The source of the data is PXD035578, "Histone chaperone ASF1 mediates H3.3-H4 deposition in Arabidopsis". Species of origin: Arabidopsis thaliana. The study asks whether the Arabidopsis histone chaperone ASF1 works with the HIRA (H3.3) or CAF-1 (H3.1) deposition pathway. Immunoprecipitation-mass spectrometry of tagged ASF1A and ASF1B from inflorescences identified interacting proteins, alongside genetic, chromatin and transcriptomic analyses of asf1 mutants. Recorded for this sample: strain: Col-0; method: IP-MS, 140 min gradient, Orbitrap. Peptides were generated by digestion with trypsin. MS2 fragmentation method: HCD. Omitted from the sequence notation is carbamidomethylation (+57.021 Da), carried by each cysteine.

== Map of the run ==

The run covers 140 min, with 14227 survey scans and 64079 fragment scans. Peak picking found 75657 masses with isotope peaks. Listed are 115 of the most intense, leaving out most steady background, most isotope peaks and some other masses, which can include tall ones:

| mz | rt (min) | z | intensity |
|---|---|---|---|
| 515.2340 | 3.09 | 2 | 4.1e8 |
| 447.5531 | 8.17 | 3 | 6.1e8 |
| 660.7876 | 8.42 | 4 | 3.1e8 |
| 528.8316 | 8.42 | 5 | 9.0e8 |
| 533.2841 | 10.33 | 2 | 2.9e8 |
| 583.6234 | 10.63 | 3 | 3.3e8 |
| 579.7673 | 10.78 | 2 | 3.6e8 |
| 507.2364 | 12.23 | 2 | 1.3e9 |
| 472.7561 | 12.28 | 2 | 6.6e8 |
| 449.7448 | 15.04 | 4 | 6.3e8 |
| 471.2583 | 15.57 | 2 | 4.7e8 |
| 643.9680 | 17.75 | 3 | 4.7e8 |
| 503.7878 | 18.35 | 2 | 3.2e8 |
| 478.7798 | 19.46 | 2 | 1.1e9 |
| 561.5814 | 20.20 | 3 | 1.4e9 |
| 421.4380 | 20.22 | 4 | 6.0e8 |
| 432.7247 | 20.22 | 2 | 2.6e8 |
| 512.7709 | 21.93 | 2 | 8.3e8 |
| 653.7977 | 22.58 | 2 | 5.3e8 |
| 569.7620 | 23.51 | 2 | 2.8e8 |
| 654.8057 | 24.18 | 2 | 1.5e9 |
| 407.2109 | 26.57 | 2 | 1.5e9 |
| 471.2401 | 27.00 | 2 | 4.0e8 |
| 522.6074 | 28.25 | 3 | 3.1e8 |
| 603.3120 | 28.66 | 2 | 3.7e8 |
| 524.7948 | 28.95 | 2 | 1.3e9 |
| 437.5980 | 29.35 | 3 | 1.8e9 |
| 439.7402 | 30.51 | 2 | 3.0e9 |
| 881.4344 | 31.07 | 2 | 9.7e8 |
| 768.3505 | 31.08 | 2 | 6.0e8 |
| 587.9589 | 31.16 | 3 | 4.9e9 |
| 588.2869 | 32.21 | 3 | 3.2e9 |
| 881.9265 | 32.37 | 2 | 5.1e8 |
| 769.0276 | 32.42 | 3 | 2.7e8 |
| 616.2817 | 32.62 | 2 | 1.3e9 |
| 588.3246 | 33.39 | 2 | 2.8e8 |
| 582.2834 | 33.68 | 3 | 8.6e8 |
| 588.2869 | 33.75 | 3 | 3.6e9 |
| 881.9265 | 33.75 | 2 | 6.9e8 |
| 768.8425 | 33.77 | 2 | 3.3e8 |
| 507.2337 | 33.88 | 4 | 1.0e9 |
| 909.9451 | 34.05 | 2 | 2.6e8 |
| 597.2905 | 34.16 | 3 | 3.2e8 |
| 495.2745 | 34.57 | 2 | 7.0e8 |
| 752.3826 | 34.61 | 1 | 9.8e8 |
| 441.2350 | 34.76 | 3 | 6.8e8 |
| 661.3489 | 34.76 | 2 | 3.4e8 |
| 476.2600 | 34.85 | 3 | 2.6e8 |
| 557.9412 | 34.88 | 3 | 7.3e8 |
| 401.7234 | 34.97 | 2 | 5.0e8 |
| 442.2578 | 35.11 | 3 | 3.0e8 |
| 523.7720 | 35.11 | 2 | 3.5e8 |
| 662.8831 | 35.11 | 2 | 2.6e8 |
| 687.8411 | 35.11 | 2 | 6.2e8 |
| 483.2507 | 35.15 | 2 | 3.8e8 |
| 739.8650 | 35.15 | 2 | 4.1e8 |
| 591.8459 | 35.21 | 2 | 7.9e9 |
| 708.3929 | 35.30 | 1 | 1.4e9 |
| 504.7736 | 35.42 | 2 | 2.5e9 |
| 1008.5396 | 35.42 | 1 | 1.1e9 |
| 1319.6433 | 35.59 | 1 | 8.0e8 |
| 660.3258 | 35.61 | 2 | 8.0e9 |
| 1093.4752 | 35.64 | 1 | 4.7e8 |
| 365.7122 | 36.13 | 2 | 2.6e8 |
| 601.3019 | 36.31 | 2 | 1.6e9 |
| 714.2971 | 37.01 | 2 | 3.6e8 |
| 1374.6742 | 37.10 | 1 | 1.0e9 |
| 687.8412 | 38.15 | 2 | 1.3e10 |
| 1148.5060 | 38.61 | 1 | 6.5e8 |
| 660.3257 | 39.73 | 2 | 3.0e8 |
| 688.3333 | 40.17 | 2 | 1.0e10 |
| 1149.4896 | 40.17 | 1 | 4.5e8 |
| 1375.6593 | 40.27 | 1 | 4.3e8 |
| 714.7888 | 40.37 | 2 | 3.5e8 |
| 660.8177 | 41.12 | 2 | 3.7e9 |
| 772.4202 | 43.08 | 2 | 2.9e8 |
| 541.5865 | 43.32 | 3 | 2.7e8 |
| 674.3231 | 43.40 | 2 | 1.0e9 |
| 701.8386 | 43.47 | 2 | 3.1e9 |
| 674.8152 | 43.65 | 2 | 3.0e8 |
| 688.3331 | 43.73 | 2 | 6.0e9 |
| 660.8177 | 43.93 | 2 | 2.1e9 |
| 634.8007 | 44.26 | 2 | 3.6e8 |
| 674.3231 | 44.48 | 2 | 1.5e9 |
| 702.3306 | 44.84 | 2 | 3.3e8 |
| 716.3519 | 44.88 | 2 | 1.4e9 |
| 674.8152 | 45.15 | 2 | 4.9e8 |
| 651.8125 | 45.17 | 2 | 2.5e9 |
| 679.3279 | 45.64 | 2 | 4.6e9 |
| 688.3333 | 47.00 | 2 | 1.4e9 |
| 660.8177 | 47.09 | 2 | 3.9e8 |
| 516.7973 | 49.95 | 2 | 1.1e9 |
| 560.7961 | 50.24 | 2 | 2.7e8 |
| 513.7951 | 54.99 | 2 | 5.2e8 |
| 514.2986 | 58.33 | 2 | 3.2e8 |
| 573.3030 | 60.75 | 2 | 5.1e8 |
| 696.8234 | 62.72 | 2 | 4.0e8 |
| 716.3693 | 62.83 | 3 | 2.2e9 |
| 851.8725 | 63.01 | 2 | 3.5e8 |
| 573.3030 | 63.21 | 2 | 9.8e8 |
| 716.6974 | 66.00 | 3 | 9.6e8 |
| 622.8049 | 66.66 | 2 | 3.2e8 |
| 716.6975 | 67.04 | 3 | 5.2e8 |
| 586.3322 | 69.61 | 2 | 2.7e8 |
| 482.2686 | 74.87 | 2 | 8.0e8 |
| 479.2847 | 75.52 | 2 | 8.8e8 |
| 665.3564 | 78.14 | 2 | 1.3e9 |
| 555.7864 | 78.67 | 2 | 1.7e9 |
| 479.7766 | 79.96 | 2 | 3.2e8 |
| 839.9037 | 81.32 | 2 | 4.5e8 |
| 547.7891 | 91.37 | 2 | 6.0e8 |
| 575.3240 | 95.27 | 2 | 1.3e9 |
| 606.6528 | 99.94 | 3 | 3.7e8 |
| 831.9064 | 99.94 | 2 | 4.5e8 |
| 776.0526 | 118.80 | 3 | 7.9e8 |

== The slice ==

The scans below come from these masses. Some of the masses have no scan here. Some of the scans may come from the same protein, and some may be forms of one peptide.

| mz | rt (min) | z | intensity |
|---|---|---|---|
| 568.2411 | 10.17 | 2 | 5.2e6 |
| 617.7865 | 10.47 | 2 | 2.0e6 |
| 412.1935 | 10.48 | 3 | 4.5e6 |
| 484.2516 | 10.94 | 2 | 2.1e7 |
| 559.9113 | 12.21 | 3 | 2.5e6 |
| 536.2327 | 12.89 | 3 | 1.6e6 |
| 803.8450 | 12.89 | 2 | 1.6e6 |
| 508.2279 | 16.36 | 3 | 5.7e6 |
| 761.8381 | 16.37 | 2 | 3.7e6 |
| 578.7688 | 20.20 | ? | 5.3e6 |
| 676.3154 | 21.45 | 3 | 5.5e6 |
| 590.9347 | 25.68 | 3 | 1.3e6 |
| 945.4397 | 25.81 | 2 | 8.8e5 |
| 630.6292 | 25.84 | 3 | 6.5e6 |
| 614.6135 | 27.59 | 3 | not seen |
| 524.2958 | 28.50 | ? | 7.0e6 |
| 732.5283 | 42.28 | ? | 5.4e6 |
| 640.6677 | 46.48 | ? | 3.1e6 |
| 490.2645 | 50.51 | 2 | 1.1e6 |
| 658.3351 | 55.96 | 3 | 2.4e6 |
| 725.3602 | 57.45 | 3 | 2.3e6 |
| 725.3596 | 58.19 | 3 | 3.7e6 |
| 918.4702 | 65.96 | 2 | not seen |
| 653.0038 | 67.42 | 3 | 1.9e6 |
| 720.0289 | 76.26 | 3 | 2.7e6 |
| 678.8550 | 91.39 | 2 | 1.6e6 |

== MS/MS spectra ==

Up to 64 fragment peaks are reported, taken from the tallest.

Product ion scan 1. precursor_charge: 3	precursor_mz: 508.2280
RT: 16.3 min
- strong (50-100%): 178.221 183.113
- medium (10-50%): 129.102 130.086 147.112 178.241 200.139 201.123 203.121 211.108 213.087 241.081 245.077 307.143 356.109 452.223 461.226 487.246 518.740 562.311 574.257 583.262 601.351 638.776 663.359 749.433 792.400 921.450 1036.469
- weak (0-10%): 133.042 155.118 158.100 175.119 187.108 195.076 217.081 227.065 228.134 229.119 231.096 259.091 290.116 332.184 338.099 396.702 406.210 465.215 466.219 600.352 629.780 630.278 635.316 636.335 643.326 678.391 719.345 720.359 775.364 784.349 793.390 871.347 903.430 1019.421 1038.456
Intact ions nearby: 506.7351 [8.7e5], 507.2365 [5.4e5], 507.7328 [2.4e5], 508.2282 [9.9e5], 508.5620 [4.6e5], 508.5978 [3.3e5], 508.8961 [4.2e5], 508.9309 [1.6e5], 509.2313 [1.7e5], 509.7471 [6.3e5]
Candidate peptides:
- EVEEDEETRVCK - high, 99%
Peak assignments:
| m/z | ion |
|---|---|
| 147.112 | y1 |
| 307.143 | y2 |
| 406.210 | y3 |
| 562.311 | y4 |
| 663.359 | y5 |
| 332.184 | y5++ |
| 792.400 | y6 |
| 396.702 | y6++ |
| 921.450 | y7 |
| 461.226 | y7++ |
| 1036.469 | y8 |
| 518.740 | y8++ |
| 583.262 | y9++ |
| 465.215 | y11+++ |
| 229.119 | b2 |
| 129.102 | y1-H2O |
| 130.086 | y1-NH3 |
| 290.116 | y2-NH3 |
| 903.430 | y7-H2O |
| 452.223 | y7-H2O++ |
| 574.257 | y9-H2O++ |
| 638.776 | y10-H2O++ |
| 211.108 | b2-H2O |
| 201.123 | a2 |
| 133.042 | imm C(cam) |

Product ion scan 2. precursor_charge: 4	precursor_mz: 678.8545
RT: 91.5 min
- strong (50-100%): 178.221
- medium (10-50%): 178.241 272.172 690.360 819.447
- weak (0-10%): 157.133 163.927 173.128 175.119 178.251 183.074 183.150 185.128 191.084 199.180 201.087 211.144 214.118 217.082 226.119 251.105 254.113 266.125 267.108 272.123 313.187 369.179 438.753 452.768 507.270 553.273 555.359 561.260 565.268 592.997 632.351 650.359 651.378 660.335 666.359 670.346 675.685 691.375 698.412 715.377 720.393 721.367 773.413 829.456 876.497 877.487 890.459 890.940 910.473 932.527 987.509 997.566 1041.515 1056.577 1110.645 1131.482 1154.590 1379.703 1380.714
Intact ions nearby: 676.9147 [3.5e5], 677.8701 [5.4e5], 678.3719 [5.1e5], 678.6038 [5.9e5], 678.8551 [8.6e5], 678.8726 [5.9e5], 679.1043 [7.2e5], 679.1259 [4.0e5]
Candidate peptides:
- LAQLQHQLPSSEPGALMHLVADNNK selected as M+1 - high, 99%
Peak assignments:
| m/z | ion |
|---|---|
| 561.260 | y5 |
| 660.335 | y6 |
| 773.413 | y7 |
| 910.473 | y8 |
| 1041.515 | y9 |
| 1154.590 | y10 |
| 1379.703 | y13 |
| 690.360 | y13++ |
| 185.128 | b2 |
| 313.187 | b3 |
| 691.375 | b6 |
| 819.447 | b7 |
| 932.527 | b8 |
| 715.377 | b13++ |
| 157.133 | a2 |
| 226.119 | int(PGA) |
| 254.113 | int(PSS-H2O) |
| 272.123 | int(PSS) |
| 507.270 | int(QLQH) |
| 1380.714 | y13 13C |

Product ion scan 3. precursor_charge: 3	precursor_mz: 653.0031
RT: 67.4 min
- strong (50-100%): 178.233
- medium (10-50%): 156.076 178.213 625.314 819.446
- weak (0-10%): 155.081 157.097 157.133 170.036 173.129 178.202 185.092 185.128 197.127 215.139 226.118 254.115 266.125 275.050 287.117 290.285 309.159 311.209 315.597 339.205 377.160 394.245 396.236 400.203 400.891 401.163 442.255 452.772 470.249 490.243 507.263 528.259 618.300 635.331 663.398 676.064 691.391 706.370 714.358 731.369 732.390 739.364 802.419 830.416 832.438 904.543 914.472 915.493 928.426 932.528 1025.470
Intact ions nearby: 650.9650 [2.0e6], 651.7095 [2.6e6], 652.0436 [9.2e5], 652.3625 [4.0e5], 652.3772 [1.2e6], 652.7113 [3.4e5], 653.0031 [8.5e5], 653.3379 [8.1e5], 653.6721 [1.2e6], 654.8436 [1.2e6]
Candidate peptides:
- LAQLQHQLPSSEPGALMH - high, 99%
Peak assignments:
| m/z | ion |
|---|---|
| 156.076 | y1 |
| 287.117 | y2 |
| 400.203 | y3 |
| 528.259 | y5 |
| 625.314 | y6 |
| 928.426 | y9 |
| 1025.470 | y10 |
| 185.128 | b2 |
| 691.391 | b6 |
| 819.446 | b7 |
| 932.528 | b8 |
| 802.419 | b7-NH3 |
| 706.370 | b13-H2O++ |
| 157.133 | a2 |
| 226.118 | int(PGA) |
| 339.205 | int(QLP) |
| 401.163 | int(PSSE) |

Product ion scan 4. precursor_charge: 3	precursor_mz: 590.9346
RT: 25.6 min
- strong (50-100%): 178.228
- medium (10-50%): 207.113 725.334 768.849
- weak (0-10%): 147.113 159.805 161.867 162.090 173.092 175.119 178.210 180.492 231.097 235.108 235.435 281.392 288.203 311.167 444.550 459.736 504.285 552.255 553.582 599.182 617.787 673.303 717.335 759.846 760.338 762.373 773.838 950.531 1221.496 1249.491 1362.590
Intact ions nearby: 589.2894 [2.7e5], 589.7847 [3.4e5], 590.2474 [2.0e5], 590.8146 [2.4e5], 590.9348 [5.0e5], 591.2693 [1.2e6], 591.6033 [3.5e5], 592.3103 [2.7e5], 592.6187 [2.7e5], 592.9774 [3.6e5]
Candidate peptides:
- SFSSQSNDREESELR - high, 99%
Peak assignments:
| m/z | ion |
|---|---|
| 175.119 | y1 |
| 288.203 | y2 |
| 459.736 | y7++ |
| 617.787 | y10++ |
| 725.334 | y12++ |
| 768.849 | y13++ |
| 235.108 | b2 |
| 673.303 | y11-NH3++ |
| 759.846 | y13-H2O++ |
| 760.338 | y13-NH3++ |
| 207.113 | a2 |

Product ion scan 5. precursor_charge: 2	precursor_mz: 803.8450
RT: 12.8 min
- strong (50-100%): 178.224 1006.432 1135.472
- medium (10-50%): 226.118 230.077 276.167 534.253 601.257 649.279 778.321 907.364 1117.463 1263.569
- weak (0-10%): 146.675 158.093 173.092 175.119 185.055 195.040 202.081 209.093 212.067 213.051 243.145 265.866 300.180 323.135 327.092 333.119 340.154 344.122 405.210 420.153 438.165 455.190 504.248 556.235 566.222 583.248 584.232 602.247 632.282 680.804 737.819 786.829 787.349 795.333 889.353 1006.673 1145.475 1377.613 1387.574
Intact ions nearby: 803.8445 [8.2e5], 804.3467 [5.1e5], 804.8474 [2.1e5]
Candidate peptides:
- DNNKEVEEDEETR - high, 99%
Peak assignments:
| m/z | ion |
|---|---|
| 175.119 | y1 |
| 276.167 | y2 |
| 405.210 | y3 |
| 534.253 | y4 |
| 649.279 | y5 |
| 778.321 | y6 |
| 907.364 | y7 |
| 1006.432 | y8 |
| 1135.472 | y9 |
| 1263.569 | y10 |
| 632.282 | y10++ |
| 1377.613 | y11 |
| 230.077 | b2 |
| 344.122 | b3 |
| 601.257 | b5 |
| 158.093 | y1-NH3 |
| 889.353 | y7-H2O |
| 1117.463 | y9-H2O |
| 680.804 | y11-NH3++ |
| 737.819 | y12-NH3++ |
| 212.067 | b2-H2O |
| 213.051 | b2-NH3 |
| 327.092 | b3-NH3 |
| 455.190 | b4-NH3 |
| 583.248 | b5-H2O |
| 584.232 | b5-NH3 |
| 202.081 | a2 |
| 795.333 | parent-NH3++ |
| 243.145 | int(NK) |

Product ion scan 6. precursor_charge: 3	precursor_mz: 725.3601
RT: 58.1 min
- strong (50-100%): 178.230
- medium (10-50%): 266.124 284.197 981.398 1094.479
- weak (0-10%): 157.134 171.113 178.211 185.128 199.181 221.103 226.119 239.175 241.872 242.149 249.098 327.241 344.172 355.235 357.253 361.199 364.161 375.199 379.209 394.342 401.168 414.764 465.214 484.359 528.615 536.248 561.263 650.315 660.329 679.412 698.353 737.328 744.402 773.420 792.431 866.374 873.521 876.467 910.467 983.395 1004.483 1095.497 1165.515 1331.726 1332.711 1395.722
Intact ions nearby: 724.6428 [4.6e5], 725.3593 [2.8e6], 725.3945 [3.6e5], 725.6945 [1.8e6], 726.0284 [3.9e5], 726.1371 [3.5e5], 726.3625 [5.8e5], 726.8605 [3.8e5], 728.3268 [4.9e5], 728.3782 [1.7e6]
Candidate peptides:
- HQLPSSEPGALM(+15.99)HLVADNNK - high, 99%
Peak assignments:
| m/z | ion |
|---|---|
| 375.199 | y3 |
| 561.263 | y5 |
| 660.329 | y6 |
| 773.420 | y7 |
| 910.467 | y8 |
| 1395.722 | y13 |
| 698.353 | y13++ |
| 266.124 | b2 |
| 379.209 | b3 |
| 650.315 | b6 |
| 1004.483 | b10 |
| 249.098 | b2-NH3 |
| 361.199 | b3-H2O |

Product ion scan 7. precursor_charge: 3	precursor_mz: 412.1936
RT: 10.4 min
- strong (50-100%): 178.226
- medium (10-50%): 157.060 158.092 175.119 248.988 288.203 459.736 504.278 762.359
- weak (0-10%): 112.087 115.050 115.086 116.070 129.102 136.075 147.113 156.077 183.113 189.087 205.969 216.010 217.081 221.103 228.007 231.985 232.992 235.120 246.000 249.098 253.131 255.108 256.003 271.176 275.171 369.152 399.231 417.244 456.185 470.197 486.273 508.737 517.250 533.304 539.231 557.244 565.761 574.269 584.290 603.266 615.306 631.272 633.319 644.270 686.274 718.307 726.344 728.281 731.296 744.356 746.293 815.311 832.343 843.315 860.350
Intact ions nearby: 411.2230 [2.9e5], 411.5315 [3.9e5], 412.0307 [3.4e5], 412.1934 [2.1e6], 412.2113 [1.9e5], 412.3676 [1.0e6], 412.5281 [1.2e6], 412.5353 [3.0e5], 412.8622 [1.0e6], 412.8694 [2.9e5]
Compared with scan 4, the neutral mass is about 536.22 Da lighter. The peaks in common include that scan's y1, y2 and y7++.
Candidate peptides:
- SNDREESELR - high, 99%
Peak assignments:
| m/z | ion |
|---|---|
| 175.119 | y1 |
| 288.203 | y2 |
| 417.244 | y3 |
| 504.278 | y4 |
| 633.319 | y5 |
| 762.359 | y6 |
| 459.736 | y7++ |
| 517.250 | y8++ |
| 574.269 | y9++ |
| 731.296 | b6 |
| 158.092 | y1-NH3 |
| 271.176 | y2-NH3 |
| 399.231 | y3-H2O |
| 615.306 | y5-H2O |
| 744.356 | y6-H2O |
| 508.737 | y8-NH3++ |
| 565.761 | y9-NH3++ |
| 456.185 | b4-NH3 |
| 112.087 | imm R-NH3 |

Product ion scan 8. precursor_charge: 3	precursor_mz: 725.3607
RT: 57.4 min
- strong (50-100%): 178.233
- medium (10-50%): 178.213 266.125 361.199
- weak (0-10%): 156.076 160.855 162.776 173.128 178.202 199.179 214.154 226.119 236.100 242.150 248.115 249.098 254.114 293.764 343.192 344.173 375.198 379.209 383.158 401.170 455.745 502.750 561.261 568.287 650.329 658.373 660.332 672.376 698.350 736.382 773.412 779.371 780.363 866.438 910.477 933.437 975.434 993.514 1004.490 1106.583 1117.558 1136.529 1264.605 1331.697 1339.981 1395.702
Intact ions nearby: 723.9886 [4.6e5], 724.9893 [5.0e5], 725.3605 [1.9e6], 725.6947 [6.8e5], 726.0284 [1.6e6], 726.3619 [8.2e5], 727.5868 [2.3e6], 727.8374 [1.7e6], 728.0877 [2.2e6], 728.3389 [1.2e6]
Same precursor as scan 6. Shared peaks include scan 6's b10, y3, y5, y6, y7, y8, y13 and y13++.
Candidate peptides:
- HQLPSSEPGALM(+15.99)HLVADNNK - high, 99%
Peak assignments:
| m/z | ion |
|---|---|
| 375.198 | y3 |
| 561.261 | y5 |
| 660.332 | y6 |
| 773.412 | y7 |
| 910.477 | y8 |
| 455.745 | y8++ |
| 1395.702 | y13 |
| 698.350 | y13++ |
| 266.125 | b2 |
| 379.209 | b3 |
| 650.329 | b6 |
| 779.371 | b7 |
| 933.437 | b9 |
| 1004.490 | b10 |
| 502.750 | b10++ |
| 1117.558 | b11 |
| 1264.605 | b12 |
| 993.514 | y9-CH4SO |
| 248.115 | b2-H2O |
| 249.098 | b2-NH3 |
| 361.199 | b3-H2O |
| 226.119 | int(PGA) |
| 242.150 | int(GAL) |
| 401.170 | int(PSSE) |

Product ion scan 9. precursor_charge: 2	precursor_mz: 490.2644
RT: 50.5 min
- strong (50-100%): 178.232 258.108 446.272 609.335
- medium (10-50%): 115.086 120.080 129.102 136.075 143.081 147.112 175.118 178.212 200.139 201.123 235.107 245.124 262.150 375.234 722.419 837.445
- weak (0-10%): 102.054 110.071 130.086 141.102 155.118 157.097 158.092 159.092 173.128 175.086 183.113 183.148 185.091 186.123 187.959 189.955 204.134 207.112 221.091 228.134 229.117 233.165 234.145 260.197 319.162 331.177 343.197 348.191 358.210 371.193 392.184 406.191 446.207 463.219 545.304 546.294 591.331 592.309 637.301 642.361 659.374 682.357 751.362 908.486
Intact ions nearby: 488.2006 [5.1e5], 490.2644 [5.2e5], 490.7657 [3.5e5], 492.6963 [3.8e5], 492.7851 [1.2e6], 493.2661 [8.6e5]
Candidate peptides:
- AADLYALSR - high, 99%
Peak assignments:
| m/z | ion |
|---|---|
| 175.118 | y1 |
| 262.150 | y2 |
| 375.234 | y3 |
| 446.272 | y4 |
| 609.335 | y5 |
| 722.419 | y6 |
| 837.445 | y7 |
| 908.486 | y8 |
| 143.081 | b2 |
| 258.108 | b3 |
| 371.193 | b4 |
| 158.092 | y1-NH3 |
| 245.124 | y2-NH3 |
| 358.210 | y3-NH3 |
| 591.331 | y5-H2O |
| 592.309 | y5-NH3 |
| 115.086 | a2 |
| 343.197 | a4 |
| 173.128 | int(LS-CO) |
| 183.113 | int(LS-H2O) |
| 201.123 | int(LS) |
| 207.112 | int(YA-CO) |
| 229.117 | int(DL) |
| 235.107 | int(YA) |
| 348.191 | int(LYA) |
| 392.184 | int(DLY) |
| 463.219 | int(ADLY) |
| 136.075 | imm Y |

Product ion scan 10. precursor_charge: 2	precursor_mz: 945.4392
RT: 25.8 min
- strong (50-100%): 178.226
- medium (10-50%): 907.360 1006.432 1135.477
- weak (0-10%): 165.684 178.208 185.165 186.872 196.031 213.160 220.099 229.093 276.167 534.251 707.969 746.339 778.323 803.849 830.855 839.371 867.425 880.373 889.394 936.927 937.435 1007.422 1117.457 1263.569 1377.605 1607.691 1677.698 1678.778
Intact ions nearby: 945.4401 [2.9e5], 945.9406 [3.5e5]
Against scan 5, the neutral mass is about 283.19 Da heavier. Recurring here: that scan's y2, y4, y6, y7, y8, y9, y10 and y11.
Candidate peptides:
- LVADNNKEVEEDEETR - high, 99%
Peak assignments:
| m/z | ion |
|---|---|
| 276.167 | y2 |
| 534.251 | y4 |
| 778.323 | y6 |
| 907.360 | y7 |
| 1006.432 | y8 |
| 1135.477 | y9 |
| 1263.569 | y10 |
| 1377.605 | y11 |
| 746.339 | y12++ |
| 803.849 | y13++ |
| 839.371 | y14++ |
| 213.160 | b2 |
| 1117.457 | y9-H2O |
| 830.855 | y14-NH3++ |
| 867.425 | b8-NH3 |
| 185.165 | a2 |
| 936.927 | parent-NH3++ |
| 229.093 | int(NN) |
| 937.435 | parent-NH3++ 13C |

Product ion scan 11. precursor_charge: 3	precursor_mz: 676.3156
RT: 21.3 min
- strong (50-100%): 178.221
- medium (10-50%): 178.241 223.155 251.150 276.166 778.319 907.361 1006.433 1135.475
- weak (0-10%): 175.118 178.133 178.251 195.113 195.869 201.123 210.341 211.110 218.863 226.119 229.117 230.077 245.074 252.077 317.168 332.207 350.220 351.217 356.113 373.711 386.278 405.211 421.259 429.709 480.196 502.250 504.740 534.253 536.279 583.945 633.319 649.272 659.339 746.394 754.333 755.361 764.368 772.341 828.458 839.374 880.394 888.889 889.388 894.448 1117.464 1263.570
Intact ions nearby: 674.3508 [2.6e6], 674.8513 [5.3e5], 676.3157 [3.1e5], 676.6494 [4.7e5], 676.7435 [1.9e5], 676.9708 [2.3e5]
Against scan 10, this peptide measures about 137.06 Da heavier. The peaks in common include scan 10's y2, y4, y6, y7, y8, y9, y10 and y14++. Moved by the same mass: that scan's b2 to 350.220 (b3 here).
Candidate peptides:
- HLVADNNKEVEEDEETR - high, 99%
Peak assignments:
| m/z | ion |
|---|---|
| 175.118 | y1 |
| 276.166 | y2 |
| 405.211 | y3 |
| 534.253 | y4 |
| 649.272 | y5 |
| 778.319 | y6 |
| 907.361 | y7 |
| 1006.433 | y8 |
| 1135.475 | y9 |
| 1263.570 | y10 |
| 839.374 | y14++ |
| 888.889 | y15++ |
| 251.150 | b2 |
| 350.220 | b3 |
| 421.259 | b4 |
| 536.279 | b5 |
| 764.368 | b7 |
| 1117.464 | y9-H2O |
| 880.394 | y15-NH3++ |
| 332.207 | b3-H2O |
| 502.250 | b9-H2O++ |
| 223.155 | a2 |
| 201.123 | int(EV-CO) |
| 229.117 | int(EV) |
| 230.077 | int(DN) |
| 889.388 | y15++ 13C |

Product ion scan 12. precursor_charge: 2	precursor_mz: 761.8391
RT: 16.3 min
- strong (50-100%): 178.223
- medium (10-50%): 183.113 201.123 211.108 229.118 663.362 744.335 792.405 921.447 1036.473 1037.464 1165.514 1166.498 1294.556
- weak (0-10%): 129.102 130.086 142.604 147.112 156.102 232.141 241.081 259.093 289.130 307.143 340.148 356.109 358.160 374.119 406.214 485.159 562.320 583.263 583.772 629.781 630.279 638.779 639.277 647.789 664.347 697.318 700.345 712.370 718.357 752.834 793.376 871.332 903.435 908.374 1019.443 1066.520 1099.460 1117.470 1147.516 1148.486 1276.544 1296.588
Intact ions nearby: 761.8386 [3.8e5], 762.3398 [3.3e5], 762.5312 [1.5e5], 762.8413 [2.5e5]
Same neutral mass as scan 1, in a different charge state and at about the same time. Recurring here: scan 1's y2, y3, y4, y5, y6, y7, y8 and y9++.
Candidate peptides:
- EVEEDEETRVCK - high, 99%
Peak assignments:
| m/z | ion |
|---|---|
| 147.112 | y1 |
| 307.143 | y2 |
| 406.214 | y3 |
| 562.320 | y4 |
| 663.362 | y5 |
| 792.405 | y6 |
| 921.447 | y7 |
| 1036.473 | y8 |
| 1165.514 | y9 |
| 583.263 | y9++ |
| 1294.556 | y10 |
| 647.789 | y10++ |
| 697.318 | y11++ |
| 229.118 | b2 |
| 358.160 | b3 |
| 1117.470 | b9 |
| 129.102 | y1-H2O |
| 130.086 | y1-NH3 |
| 903.435 | y7-H2O |
| 1019.443 | y8-NH3 |
| 1147.516 | y9-H2O |
| 1148.486 | y9-NH3 |
| 1276.544 | y10-H2O |
| 638.779 | y10-H2O++ |
| 639.277 | y10-NH3++ |
| 211.108 | b2-H2O |
| 340.148 | b3-H2O |
| 1099.460 | b9-H2O |
| 201.123 | a2 |
| 752.834 | parent-H2O++ |
| 241.081 | int(EE-H2O) |
| 259.093 | int(EE) |
| 356.109 | int(EED-H2O) |
| 374.119 | int(EED) |

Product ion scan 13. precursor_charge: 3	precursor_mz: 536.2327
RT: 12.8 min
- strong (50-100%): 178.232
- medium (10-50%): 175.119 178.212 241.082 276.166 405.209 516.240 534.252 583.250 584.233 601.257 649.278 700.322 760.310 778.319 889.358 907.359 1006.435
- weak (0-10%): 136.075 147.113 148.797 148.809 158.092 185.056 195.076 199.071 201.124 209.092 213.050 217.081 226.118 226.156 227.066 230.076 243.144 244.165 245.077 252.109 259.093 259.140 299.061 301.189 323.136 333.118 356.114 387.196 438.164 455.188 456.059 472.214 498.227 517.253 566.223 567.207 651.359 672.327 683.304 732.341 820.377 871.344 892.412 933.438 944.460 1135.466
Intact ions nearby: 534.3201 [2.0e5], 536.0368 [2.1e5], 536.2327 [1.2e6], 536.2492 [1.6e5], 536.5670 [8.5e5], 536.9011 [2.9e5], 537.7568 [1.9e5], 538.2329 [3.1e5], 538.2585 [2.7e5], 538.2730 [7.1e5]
Same neutral mass as scan 5, at another charge and at about the same time. Recurring here: scan 5's y2, y3, y4, y5, y6, y7, y8 and y9.
Candidate peptides:
- DNNKEVEEDEETR - high, 99%
Peak assignments:
| m/z | ion |
|---|---|
| 175.119 | y1 |
| 276.166 | y2 |
| 405.209 | y3 |
| 534.252 | y4 |
| 649.278 | y5 |
| 778.319 | y6 |
| 907.359 | y7 |
| 1006.435 | y8 |
| 1135.466 | y9 |
| 230.076 | b2 |
| 472.214 | b4 |
| 601.257 | b5 |
| 700.322 | b6 |
| 158.092 | y1-NH3 |
| 259.140 | y2-NH3 |
| 387.196 | y3-H2O |
| 516.240 | y4-H2O |
| 760.310 | y6-H2O |
| 889.358 | y7-H2O |
| 213.050 | b2-NH3 |
| 455.188 | b4-NH3 |
| 583.250 | b5-H2O |
| 584.233 | b5-NH3 |
| 683.304 | b6-NH3 |
| 672.327 | a6 |
| 217.081 | int(ED-CO) |
| 227.066 | int(ED-H2O) |
| 241.082 | int(EE-H2O) |
| 243.144 | int(NK) |
| 245.077 | int(ED) |
| 259.093 | int(EE) |

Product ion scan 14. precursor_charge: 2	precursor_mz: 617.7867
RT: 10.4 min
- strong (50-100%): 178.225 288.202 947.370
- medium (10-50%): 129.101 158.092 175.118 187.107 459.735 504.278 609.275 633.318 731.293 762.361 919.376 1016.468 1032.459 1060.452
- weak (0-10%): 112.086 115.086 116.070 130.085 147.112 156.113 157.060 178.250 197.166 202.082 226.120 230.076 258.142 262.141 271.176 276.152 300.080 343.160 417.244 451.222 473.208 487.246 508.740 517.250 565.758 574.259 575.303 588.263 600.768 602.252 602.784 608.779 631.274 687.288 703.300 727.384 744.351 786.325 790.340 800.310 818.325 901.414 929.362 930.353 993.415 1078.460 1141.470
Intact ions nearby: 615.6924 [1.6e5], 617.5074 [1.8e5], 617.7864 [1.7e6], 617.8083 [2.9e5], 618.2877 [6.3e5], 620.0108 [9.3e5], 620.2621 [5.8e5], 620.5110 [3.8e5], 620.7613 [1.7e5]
Same neutral mass as scan 7, at another charge and at about the same time. Recurring here: that scan's y1, y2, y3, y4, y5, y6, y7++ and y8++.
Candidate peptides:
- SNDREESELR - high, 99%
Peak assignments:
| m/z | ion |
|---|---|
| 175.118 | y1 |
| 288.202 | y2 |
| 417.244 | y3 |
| 504.278 | y4 |
| 633.318 | y5 |
| 762.361 | y6 |
| 459.735 | y7++ |
| 517.250 | y8++ |
| 202.082 | b2 |
| 473.208 | b4 |
| 602.252 | b5 |
| 731.293 | b6 |
| 818.325 | b7 |
| 947.370 | b8 |
| 1060.452 | b9 |
| 158.092 | y1-NH3 |
| 271.176 | y2-NH3 |
| 487.246 | y4-NH3 |
| 744.351 | y6-H2O |
| 451.222 | y7-NH3++ |
| 1016.468 | y8-NH3 |
| 508.740 | y8-NH3++ |
| 565.758 | y9-NH3++ |
| 300.080 | b3-NH3 |
| 800.310 | b7-H2O |
| 929.362 | b8-H2O |
| 574.259 | a5 |
| 703.300 | a6 |
| 919.376 | a8 |
| 1032.459 | a9 |
| 608.779 | parent-H2O++ |
| 609.275 | parent-NH3++ |
| 230.076 | int(ND) |
| 112.086 | imm R-NH3 |

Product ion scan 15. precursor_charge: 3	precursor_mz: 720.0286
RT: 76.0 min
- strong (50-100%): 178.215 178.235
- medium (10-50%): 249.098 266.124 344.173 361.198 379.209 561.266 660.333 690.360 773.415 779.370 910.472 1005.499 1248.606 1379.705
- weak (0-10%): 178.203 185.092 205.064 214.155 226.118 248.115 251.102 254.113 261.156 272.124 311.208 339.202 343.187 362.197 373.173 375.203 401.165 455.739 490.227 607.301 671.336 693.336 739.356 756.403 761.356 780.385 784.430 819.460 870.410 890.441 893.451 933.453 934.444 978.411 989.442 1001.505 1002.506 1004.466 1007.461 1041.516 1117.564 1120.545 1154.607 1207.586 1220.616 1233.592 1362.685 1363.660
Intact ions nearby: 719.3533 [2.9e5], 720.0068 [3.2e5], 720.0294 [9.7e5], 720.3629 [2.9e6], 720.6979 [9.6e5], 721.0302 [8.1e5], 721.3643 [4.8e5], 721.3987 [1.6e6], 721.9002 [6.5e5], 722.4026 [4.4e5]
Against scan 6, the neutral mass is about 15.99 Da lighter. The peaks in common include scan 6's b2, b3, y3, y5, y6, y7 and y8. Shifted by that mass, divided by the ion's charge: that scan's y13 to 1379.705, y13++ to 690.360.
Candidate peptides:
- HQLPSSEPGALMHLVADNNK - high, 99%
Peak assignments:
| m/z | ion |
|---|---|
| 261.156 | y2 |
| 375.203 | y3 |
| 490.227 | y4 |
| 561.266 | y5 |
| 660.333 | y6 |
| 773.415 | y7 |
| 910.472 | y8 |
| 455.739 | y8++ |
| 1041.516 | y9 |
| 1154.607 | y10 |
| 1379.705 | y13 |
| 690.360 | y13++ |
| 890.441 | y17++ |
| 266.124 | b2 |
| 379.209 | b3 |
| 779.370 | b7 |
| 933.453 | b9 |
| 1117.564 | b11 |
| 1248.606 | b12 |
| 693.336 | b13++ |
| 893.451 | y8-NH3 |
| 1362.685 | y13-NH3 |
| 1002.506 | y19-NH3++ |
| 248.115 | b2-H2O |
| 249.098 | b2-NH3 |
| 361.198 | b3-H2O |
| 761.356 | b7-H2O |
| 1220.616 | a12 |
| 185.092 | int(PS) |
| 226.118 | int(PGA) |
| 254.113 | int(PSS-H2O) |
| 272.124 | int(PSS) |
| 339.202 | int(QLP) |
| 401.165 | int(PSSE) |
| 607.301 | int(PGALMH) |

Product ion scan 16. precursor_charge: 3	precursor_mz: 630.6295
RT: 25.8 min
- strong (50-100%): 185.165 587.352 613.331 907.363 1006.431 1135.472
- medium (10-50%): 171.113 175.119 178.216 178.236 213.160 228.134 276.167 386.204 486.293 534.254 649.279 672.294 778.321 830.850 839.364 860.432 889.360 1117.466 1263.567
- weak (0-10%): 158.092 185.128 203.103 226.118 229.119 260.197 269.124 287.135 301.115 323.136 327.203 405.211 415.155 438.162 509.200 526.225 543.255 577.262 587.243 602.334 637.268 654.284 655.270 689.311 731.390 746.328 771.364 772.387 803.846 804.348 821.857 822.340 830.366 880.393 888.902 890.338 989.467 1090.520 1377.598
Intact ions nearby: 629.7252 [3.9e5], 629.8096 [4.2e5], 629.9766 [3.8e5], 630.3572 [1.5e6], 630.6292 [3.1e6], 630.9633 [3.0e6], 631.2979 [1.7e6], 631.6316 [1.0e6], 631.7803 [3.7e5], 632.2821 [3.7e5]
Same neutral mass as scan 10, at another charge and at about the same time. Shared peaks include that scan's y6, y7, y8, y9, y10, y12++, y13++ and y14++.
Candidate peptides:
- LVADNNKEVEEDEETR - high, 99%
Peak assignments:
| m/z | ion |
|---|---|
| 175.119 | y1 |
| 276.167 | y2 |
| 405.211 | y3 |
| 534.254 | y4 |
| 649.279 | y5 |
| 778.321 | y6 |
| 907.363 | y7 |
| 1006.431 | y8 |
| 1135.472 | y9 |
| 1263.567 | y10 |
| 689.311 | y11++ |
| 746.328 | y12++ |
| 803.846 | y13++ |
| 839.364 | y14++ |
| 888.902 | y15++ |
| 213.160 | b2 |
| 158.092 | y1-NH3 |
| 889.360 | y7-H2O |
| 890.338 | y7-NH3 |
| 1117.466 | y9-H2O |
| 830.366 | y14-H2O++ |
| 830.850 | y14-NH3++ |
| 880.393 | y15-NH3++ |
| 185.165 | a2 |
| 171.113 | int(VA) |
| 229.119 | int(EV) |
| 301.115 | int(ADN) |
| 415.155 | int(ADNN) |
| 804.348 | y13++ 13C |

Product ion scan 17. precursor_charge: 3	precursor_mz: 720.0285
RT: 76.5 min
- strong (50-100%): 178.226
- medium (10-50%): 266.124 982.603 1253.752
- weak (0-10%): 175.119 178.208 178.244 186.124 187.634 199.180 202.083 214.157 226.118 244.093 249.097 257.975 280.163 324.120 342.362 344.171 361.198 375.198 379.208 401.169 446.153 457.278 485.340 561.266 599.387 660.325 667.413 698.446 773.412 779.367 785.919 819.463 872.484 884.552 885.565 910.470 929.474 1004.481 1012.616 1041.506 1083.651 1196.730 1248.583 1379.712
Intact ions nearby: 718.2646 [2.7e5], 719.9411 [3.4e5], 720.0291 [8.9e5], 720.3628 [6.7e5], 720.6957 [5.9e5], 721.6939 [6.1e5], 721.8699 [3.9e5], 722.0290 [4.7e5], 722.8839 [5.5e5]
Same precursor as scan 15 and at about the same time. The peaks in common include scan 15's b12, y3, y5, y6, y7, y8, y9 and y13.
Candidate peptides:
- HQLPSSEPGALMHLVADNNK - high, 99%
Peak assignments:
| m/z | ion |
|---|---|
| 375.198 | y3 |
| 561.266 | y5 |
| 660.325 | y6 |
| 773.412 | y7 |
| 910.470 | y8 |
| 1041.506 | y9 |
| 1379.712 | y13 |
| 266.124 | b2 |
| 379.208 | b3 |
| 779.367 | b7 |
| 1004.481 | b10 |
| 1248.583 | b12 |
| 249.097 | b2-NH3 |
| 361.198 | b3-H2O |
| 226.118 | int(PGA) |

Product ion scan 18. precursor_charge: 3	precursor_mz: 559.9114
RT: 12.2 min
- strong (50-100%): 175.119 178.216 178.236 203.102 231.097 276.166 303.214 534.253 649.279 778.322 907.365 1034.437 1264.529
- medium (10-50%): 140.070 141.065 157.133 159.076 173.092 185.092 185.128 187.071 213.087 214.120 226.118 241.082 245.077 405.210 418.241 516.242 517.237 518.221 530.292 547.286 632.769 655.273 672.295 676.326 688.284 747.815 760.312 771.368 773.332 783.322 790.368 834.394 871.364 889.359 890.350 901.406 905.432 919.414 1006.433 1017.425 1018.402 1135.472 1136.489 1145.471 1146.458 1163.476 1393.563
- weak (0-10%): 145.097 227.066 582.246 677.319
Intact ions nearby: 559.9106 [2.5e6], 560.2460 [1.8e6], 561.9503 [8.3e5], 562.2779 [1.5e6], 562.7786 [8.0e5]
Relative to scan 13, this peptide measures about 71.04 Da heavier. The peaks in common include scan 13's y2, y3, y4, y5, y6, y7, y8 and y9. Moved by the same mass: that scan's b5 to 672.295 (b6 here), b6 to 771.368 (b7 here).
Candidate peptides:
- ADNNKEVEEDEETR - high, 99%
Peak assignments:
| m/z | ion |
|---|---|
| 175.119 | y1 |
| 276.166 | y2 |
| 405.210 | y3 |
| 534.253 | y4 |
| 649.279 | y5 |
| 778.322 | y6 |
| 907.365 | y7 |
| 1006.433 | y8 |
| 1135.472 | y9 |
| 187.071 | b2 |
| 672.295 | b6 |
| 771.368 | b7 |
| 516.242 | y4-H2O |
| 760.312 | y6-H2O |
| 889.359 | y7-H2O |
| 655.273 | b6-NH3 |
| 159.076 | a2 |

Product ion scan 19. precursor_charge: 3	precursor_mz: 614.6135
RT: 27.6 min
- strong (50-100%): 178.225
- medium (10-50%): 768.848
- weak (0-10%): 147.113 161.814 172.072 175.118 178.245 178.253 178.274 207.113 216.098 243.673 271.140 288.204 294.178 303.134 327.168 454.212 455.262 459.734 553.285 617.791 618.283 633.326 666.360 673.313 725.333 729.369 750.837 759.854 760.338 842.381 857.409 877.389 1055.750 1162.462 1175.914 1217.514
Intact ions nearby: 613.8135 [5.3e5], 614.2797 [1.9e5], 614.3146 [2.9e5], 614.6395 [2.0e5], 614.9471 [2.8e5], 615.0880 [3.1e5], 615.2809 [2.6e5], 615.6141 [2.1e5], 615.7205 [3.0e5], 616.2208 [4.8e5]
Compared with scan 4, this peptide measures about 71.04 Da heavier. The peaks in common include that scan's y1, y2, y7++, y10++, y12++ and y13++.
Candidate peptides:
- ASFSSQSNDREESELR - high, 99%
Peak assignments:
| m/z | ion |
|---|---|
| 175.118 | y1 |
| 288.204 | y2 |
| 633.326 | y5 |
| 459.734 | y7++ |
| 617.791 | y10++ |
| 725.333 | y12++ |
| 768.848 | y13++ |
| 842.381 | y14++ |
| 673.313 | y11-NH3++ |
| 759.854 | y13-H2O++ |
| 760.338 | y13-NH3++ |
| 877.389 | y15-NH3++ |

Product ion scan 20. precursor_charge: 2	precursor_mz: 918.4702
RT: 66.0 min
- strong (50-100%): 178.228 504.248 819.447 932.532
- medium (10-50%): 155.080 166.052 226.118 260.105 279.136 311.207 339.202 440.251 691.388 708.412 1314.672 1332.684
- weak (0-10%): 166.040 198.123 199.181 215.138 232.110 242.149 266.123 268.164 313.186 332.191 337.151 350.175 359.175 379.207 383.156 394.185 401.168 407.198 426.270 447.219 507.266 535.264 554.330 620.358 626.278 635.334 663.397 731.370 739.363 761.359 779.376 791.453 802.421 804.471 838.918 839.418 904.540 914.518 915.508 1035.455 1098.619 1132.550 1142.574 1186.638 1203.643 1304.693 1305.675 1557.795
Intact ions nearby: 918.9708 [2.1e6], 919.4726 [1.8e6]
Relative to scan 3, the neutral mass is about 121.06 Da lighter. Shared peaks include scan 3's b6, b7 and b8. Shifted by that mass: scan 3's y2 to 166.052 (y1 here), y3 to 279.136 (y2 here), y5 to 407.198 (y4 here), y6 to 504.248 (y5 here).
Candidate peptides:
- LAQLQHQLPSSEPGALM(+15.99) - high, 99%
Peak assignments:
| m/z | ion |
|---|---|
| 166.052 | y1 |
| 279.136 | y2 |
| 350.175 | y3 |
| 407.198 | y4 |
| 504.248 | y5 |
| 313.186 | b3 |
| 426.270 | b4 |
| 554.330 | b5 |
| 691.388 | b6 |
| 819.447 | b7 |
| 932.532 | b8 |
| 1203.643 | b11 |
| 1332.684 | b12 |
| 1557.795 | b15 |
| 215.138 | y2-CH4SO |
| 440.251 | y5-CH4SO |
| 802.421 | b7-NH3 |
| 914.518 | b8-H2O |
| 915.508 | b8-NH3 |
| 1314.672 | b12-H2O |
| 663.397 | a6 |
| 791.453 | a7 |
| 904.540 | a8 |
| 1304.693 | a12 |
| 155.080 | int(PG) |
| 226.118 | int(PGA) |
| 242.149 | int(QL) |
| 266.123 | int(QH) |
| 339.202 | int(QLP) |
| 379.207 | int(LQH) |
| 394.185 | int(QHQ) |
| 401.168 | int(PSSE) |
| 507.266 | int(QLQH) |

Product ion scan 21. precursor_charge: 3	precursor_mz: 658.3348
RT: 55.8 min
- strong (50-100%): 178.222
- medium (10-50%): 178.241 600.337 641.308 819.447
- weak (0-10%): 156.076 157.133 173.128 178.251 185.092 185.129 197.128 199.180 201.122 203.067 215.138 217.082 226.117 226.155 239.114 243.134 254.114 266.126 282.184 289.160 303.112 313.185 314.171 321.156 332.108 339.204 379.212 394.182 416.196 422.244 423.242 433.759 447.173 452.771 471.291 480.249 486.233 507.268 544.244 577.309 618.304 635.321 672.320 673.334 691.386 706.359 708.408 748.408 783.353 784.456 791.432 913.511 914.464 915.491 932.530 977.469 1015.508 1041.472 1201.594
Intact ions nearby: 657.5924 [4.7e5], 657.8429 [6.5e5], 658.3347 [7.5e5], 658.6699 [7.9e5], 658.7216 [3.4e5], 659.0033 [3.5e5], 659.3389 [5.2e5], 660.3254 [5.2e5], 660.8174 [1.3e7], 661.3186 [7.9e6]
Compared with scan 3, the neutral mass is about 16.00 Da heavier. Shared peaks include that scan's b2, b6, b7, b8 and y1. Shifted by that mass: that scan's y2 to 303.112, y3 to 416.196, y6 to 641.308, y10 to 1041.472.
Candidate peptides:
- LAQLQHQLPSSEPGALM(+15.99)H - high, 99%
Peak assignments:
| m/z | ion |
|---|---|
| 156.076 | y1 |
| 303.112 | y2 |
| 416.196 | y3 |
| 641.308 | y6 |
| 321.156 | y6++ |
| 1041.472 | y10 |
| 185.129 | b2 |
| 313.185 | b3 |
| 691.386 | b6 |
| 819.447 | b7 |
| 932.530 | b8 |
| 239.114 | y2-CH4SO |
| 577.309 | y6-CH4SO |
| 289.160 | y6-CH4SO++ |
| 977.469 | y10-CH4SO |
| 915.491 | b8-NH3 |
| 706.359 | b13-H2O++ |
| 157.133 | a2 |
| 226.117 | int(PGA) |
| 339.204 | int(QLP) |
| 394.182 | int(QHQ) |
| 507.268 | int(QLQH) |

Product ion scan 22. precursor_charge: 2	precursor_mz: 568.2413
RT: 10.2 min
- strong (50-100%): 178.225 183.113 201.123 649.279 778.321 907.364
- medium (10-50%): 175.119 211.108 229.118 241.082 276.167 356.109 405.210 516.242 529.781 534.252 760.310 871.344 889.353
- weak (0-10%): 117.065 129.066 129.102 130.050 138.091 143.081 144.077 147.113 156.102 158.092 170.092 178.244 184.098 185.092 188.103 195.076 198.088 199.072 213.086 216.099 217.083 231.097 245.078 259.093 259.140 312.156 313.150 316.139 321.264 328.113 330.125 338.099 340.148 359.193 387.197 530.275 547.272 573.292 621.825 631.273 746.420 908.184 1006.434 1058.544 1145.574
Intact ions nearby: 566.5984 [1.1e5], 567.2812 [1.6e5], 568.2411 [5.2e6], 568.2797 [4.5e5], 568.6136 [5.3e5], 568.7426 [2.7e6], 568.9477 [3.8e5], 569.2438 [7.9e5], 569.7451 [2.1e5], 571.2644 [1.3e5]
Compared with scan 1, the neutral mass is about 387.19 Da lighter. Recurring here: that scan's b2. Moved by the same mass: that scan's y4 to 175.119 (y1 here), y5 to 276.167 (y2 here), y6 to 405.210 (y3 here), y7 to 534.252 (y4 here), y8 to 649.279 (y5 here).
Candidate peptides:
- EVEEDEETR - high, 99%
Peak assignments:
| m/z | ion |
|---|---|
| 175.119 | y1 |
| 276.167 | y2 |
| 405.210 | y3 |
| 534.252 | y4 |
| 649.279 | y5 |
| 778.321 | y6 |
| 907.364 | y7 |
| 1006.434 | y8 |
| 229.118 | b2 |
| 158.092 | y1-NH3 |
| 259.140 | y2-NH3 |
| 387.197 | y3-H2O |
| 516.242 | y4-H2O |
| 631.273 | y5-H2O |
| 316.139 | y5-H2O++ |
| 760.310 | y6-H2O |
| 889.353 | y7-H2O |
| 211.108 | b2-H2O |
| 340.148 | b3-H2O |
| 201.123 | a2 |
| 213.086 | int(ET-H2O) |
| 217.083 | int(ED-CO) |
| 231.097 | int(ET) |
| 241.082 | int(EE-H2O) |
| 245.078 | int(ED) |
| 259.093 | int(EE) |

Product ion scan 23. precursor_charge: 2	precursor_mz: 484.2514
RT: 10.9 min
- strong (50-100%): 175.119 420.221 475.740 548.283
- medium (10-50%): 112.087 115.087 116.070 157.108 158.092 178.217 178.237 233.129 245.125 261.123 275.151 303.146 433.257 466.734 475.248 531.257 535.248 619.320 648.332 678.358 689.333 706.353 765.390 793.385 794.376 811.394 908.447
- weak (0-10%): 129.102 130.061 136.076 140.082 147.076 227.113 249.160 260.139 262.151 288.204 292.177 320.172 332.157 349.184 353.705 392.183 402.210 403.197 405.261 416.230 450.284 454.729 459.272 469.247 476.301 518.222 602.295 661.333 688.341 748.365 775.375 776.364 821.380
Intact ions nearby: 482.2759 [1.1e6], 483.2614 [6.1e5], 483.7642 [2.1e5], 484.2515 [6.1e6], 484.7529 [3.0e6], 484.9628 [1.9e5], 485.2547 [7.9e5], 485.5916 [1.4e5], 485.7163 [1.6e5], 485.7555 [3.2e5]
Candidate peptides:
- RYIDASSR - high, 99%
Peak assignments:
| m/z | ion |
|---|---|
| 175.119 | y1 |
| 262.151 | y2 |
| 349.184 | y3 |
| 420.221 | y4 |
| 535.248 | y5 |
| 648.332 | y6 |
| 811.394 | y7 |
| 320.172 | b2 |
| 433.257 | b3 |
| 548.283 | b4 |
| 619.320 | b5 |
| 706.353 | b6 |
| 793.385 | b7 |
| 157.108 | y1-H2O |
| 158.092 | y1-NH3 |
| 245.125 | y2-NH3 |
| 332.157 | y3-NH3 |
| 402.210 | y4-H2O |
| 403.197 | y4-NH3 |
| 518.222 | y5-NH3 |
| 303.146 | b2-NH3 |
| 416.230 | b3-NH3 |
| 531.257 | b4-NH3 |
| 602.295 | b5-NH3 |
| 688.341 | b6-H2O |
| 775.375 | b7-H2O |
| 776.364 | b7-NH3 |
| 292.177 | a2 |
| 405.261 | a3 |
| 678.358 | a6 |
| 765.390 | a7 |
| 475.248 | parent-H2O++ |
| 475.740 | parent-NH3++ |
| 392.183 | int(YID) |
| 112.087 | imm R-NH3 |
| 136.076 | imm Y |

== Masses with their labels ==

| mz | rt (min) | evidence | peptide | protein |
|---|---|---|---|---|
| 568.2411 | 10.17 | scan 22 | EVEEDEETR | PES |
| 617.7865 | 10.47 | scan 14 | SNDREESELR | PES |
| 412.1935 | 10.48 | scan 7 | SNDREESELR | PES |
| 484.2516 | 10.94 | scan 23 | RYIDASSR | PES |
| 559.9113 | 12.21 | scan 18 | ADNNKEVEEDEETR | PES |
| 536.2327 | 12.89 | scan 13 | DNNKEVEEDEETR | PES |
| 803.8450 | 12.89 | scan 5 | DNNKEVEEDEETR | PES |
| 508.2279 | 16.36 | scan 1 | EVEEDEETRVCK | PES |
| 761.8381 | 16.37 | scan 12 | EVEEDEETRVCK | PES |
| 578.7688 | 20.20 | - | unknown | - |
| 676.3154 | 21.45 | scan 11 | HLVADNNKEVEEDEETR | PES |
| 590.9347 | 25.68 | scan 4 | SFSSQSNDREESELR | PES |
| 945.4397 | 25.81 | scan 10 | LVADNNKEVEEDEETR | PES |
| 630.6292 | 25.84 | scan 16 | LVADNNKEVEEDEETR | PES |
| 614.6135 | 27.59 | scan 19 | ASFSSQSNDREESELR | PES |
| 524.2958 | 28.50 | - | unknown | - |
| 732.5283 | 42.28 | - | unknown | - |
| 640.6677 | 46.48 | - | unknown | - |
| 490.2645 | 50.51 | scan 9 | AADLYALSR | PES |
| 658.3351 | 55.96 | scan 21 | LAQLQHQLPSSEPGALM(+15.99)H | PES |
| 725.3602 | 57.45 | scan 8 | HQLPSSEPGALM(+15.99)HLVADNNK | PES |
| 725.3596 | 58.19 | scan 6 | HQLPSSEPGALM(+15.99)HLVADNNK | PES |
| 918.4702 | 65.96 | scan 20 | LAQLQHQLPSSEPGALM(+15.99) | PES |
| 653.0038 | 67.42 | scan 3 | LAQLQHQLPSSEPGALMH | PES |
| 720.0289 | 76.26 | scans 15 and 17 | HQLPSSEPGALMHLVADNNK | PES |
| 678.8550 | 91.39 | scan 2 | LAQLQHQLPSSEPGALMHLVADNNK selected as M+1 | PES |

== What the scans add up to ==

- Scans 1, 2, 3, 4, 5, 6, 7, 8, 9, 10, 11, 12, 13, 14, 15, 16, 17, 18, 19, 20, 21, 22 and 23: 15 peptides of Pescadillo homolog (PES, Q9LYK7). These scans cover residues 257-272 and 282-334 of its 590 residues.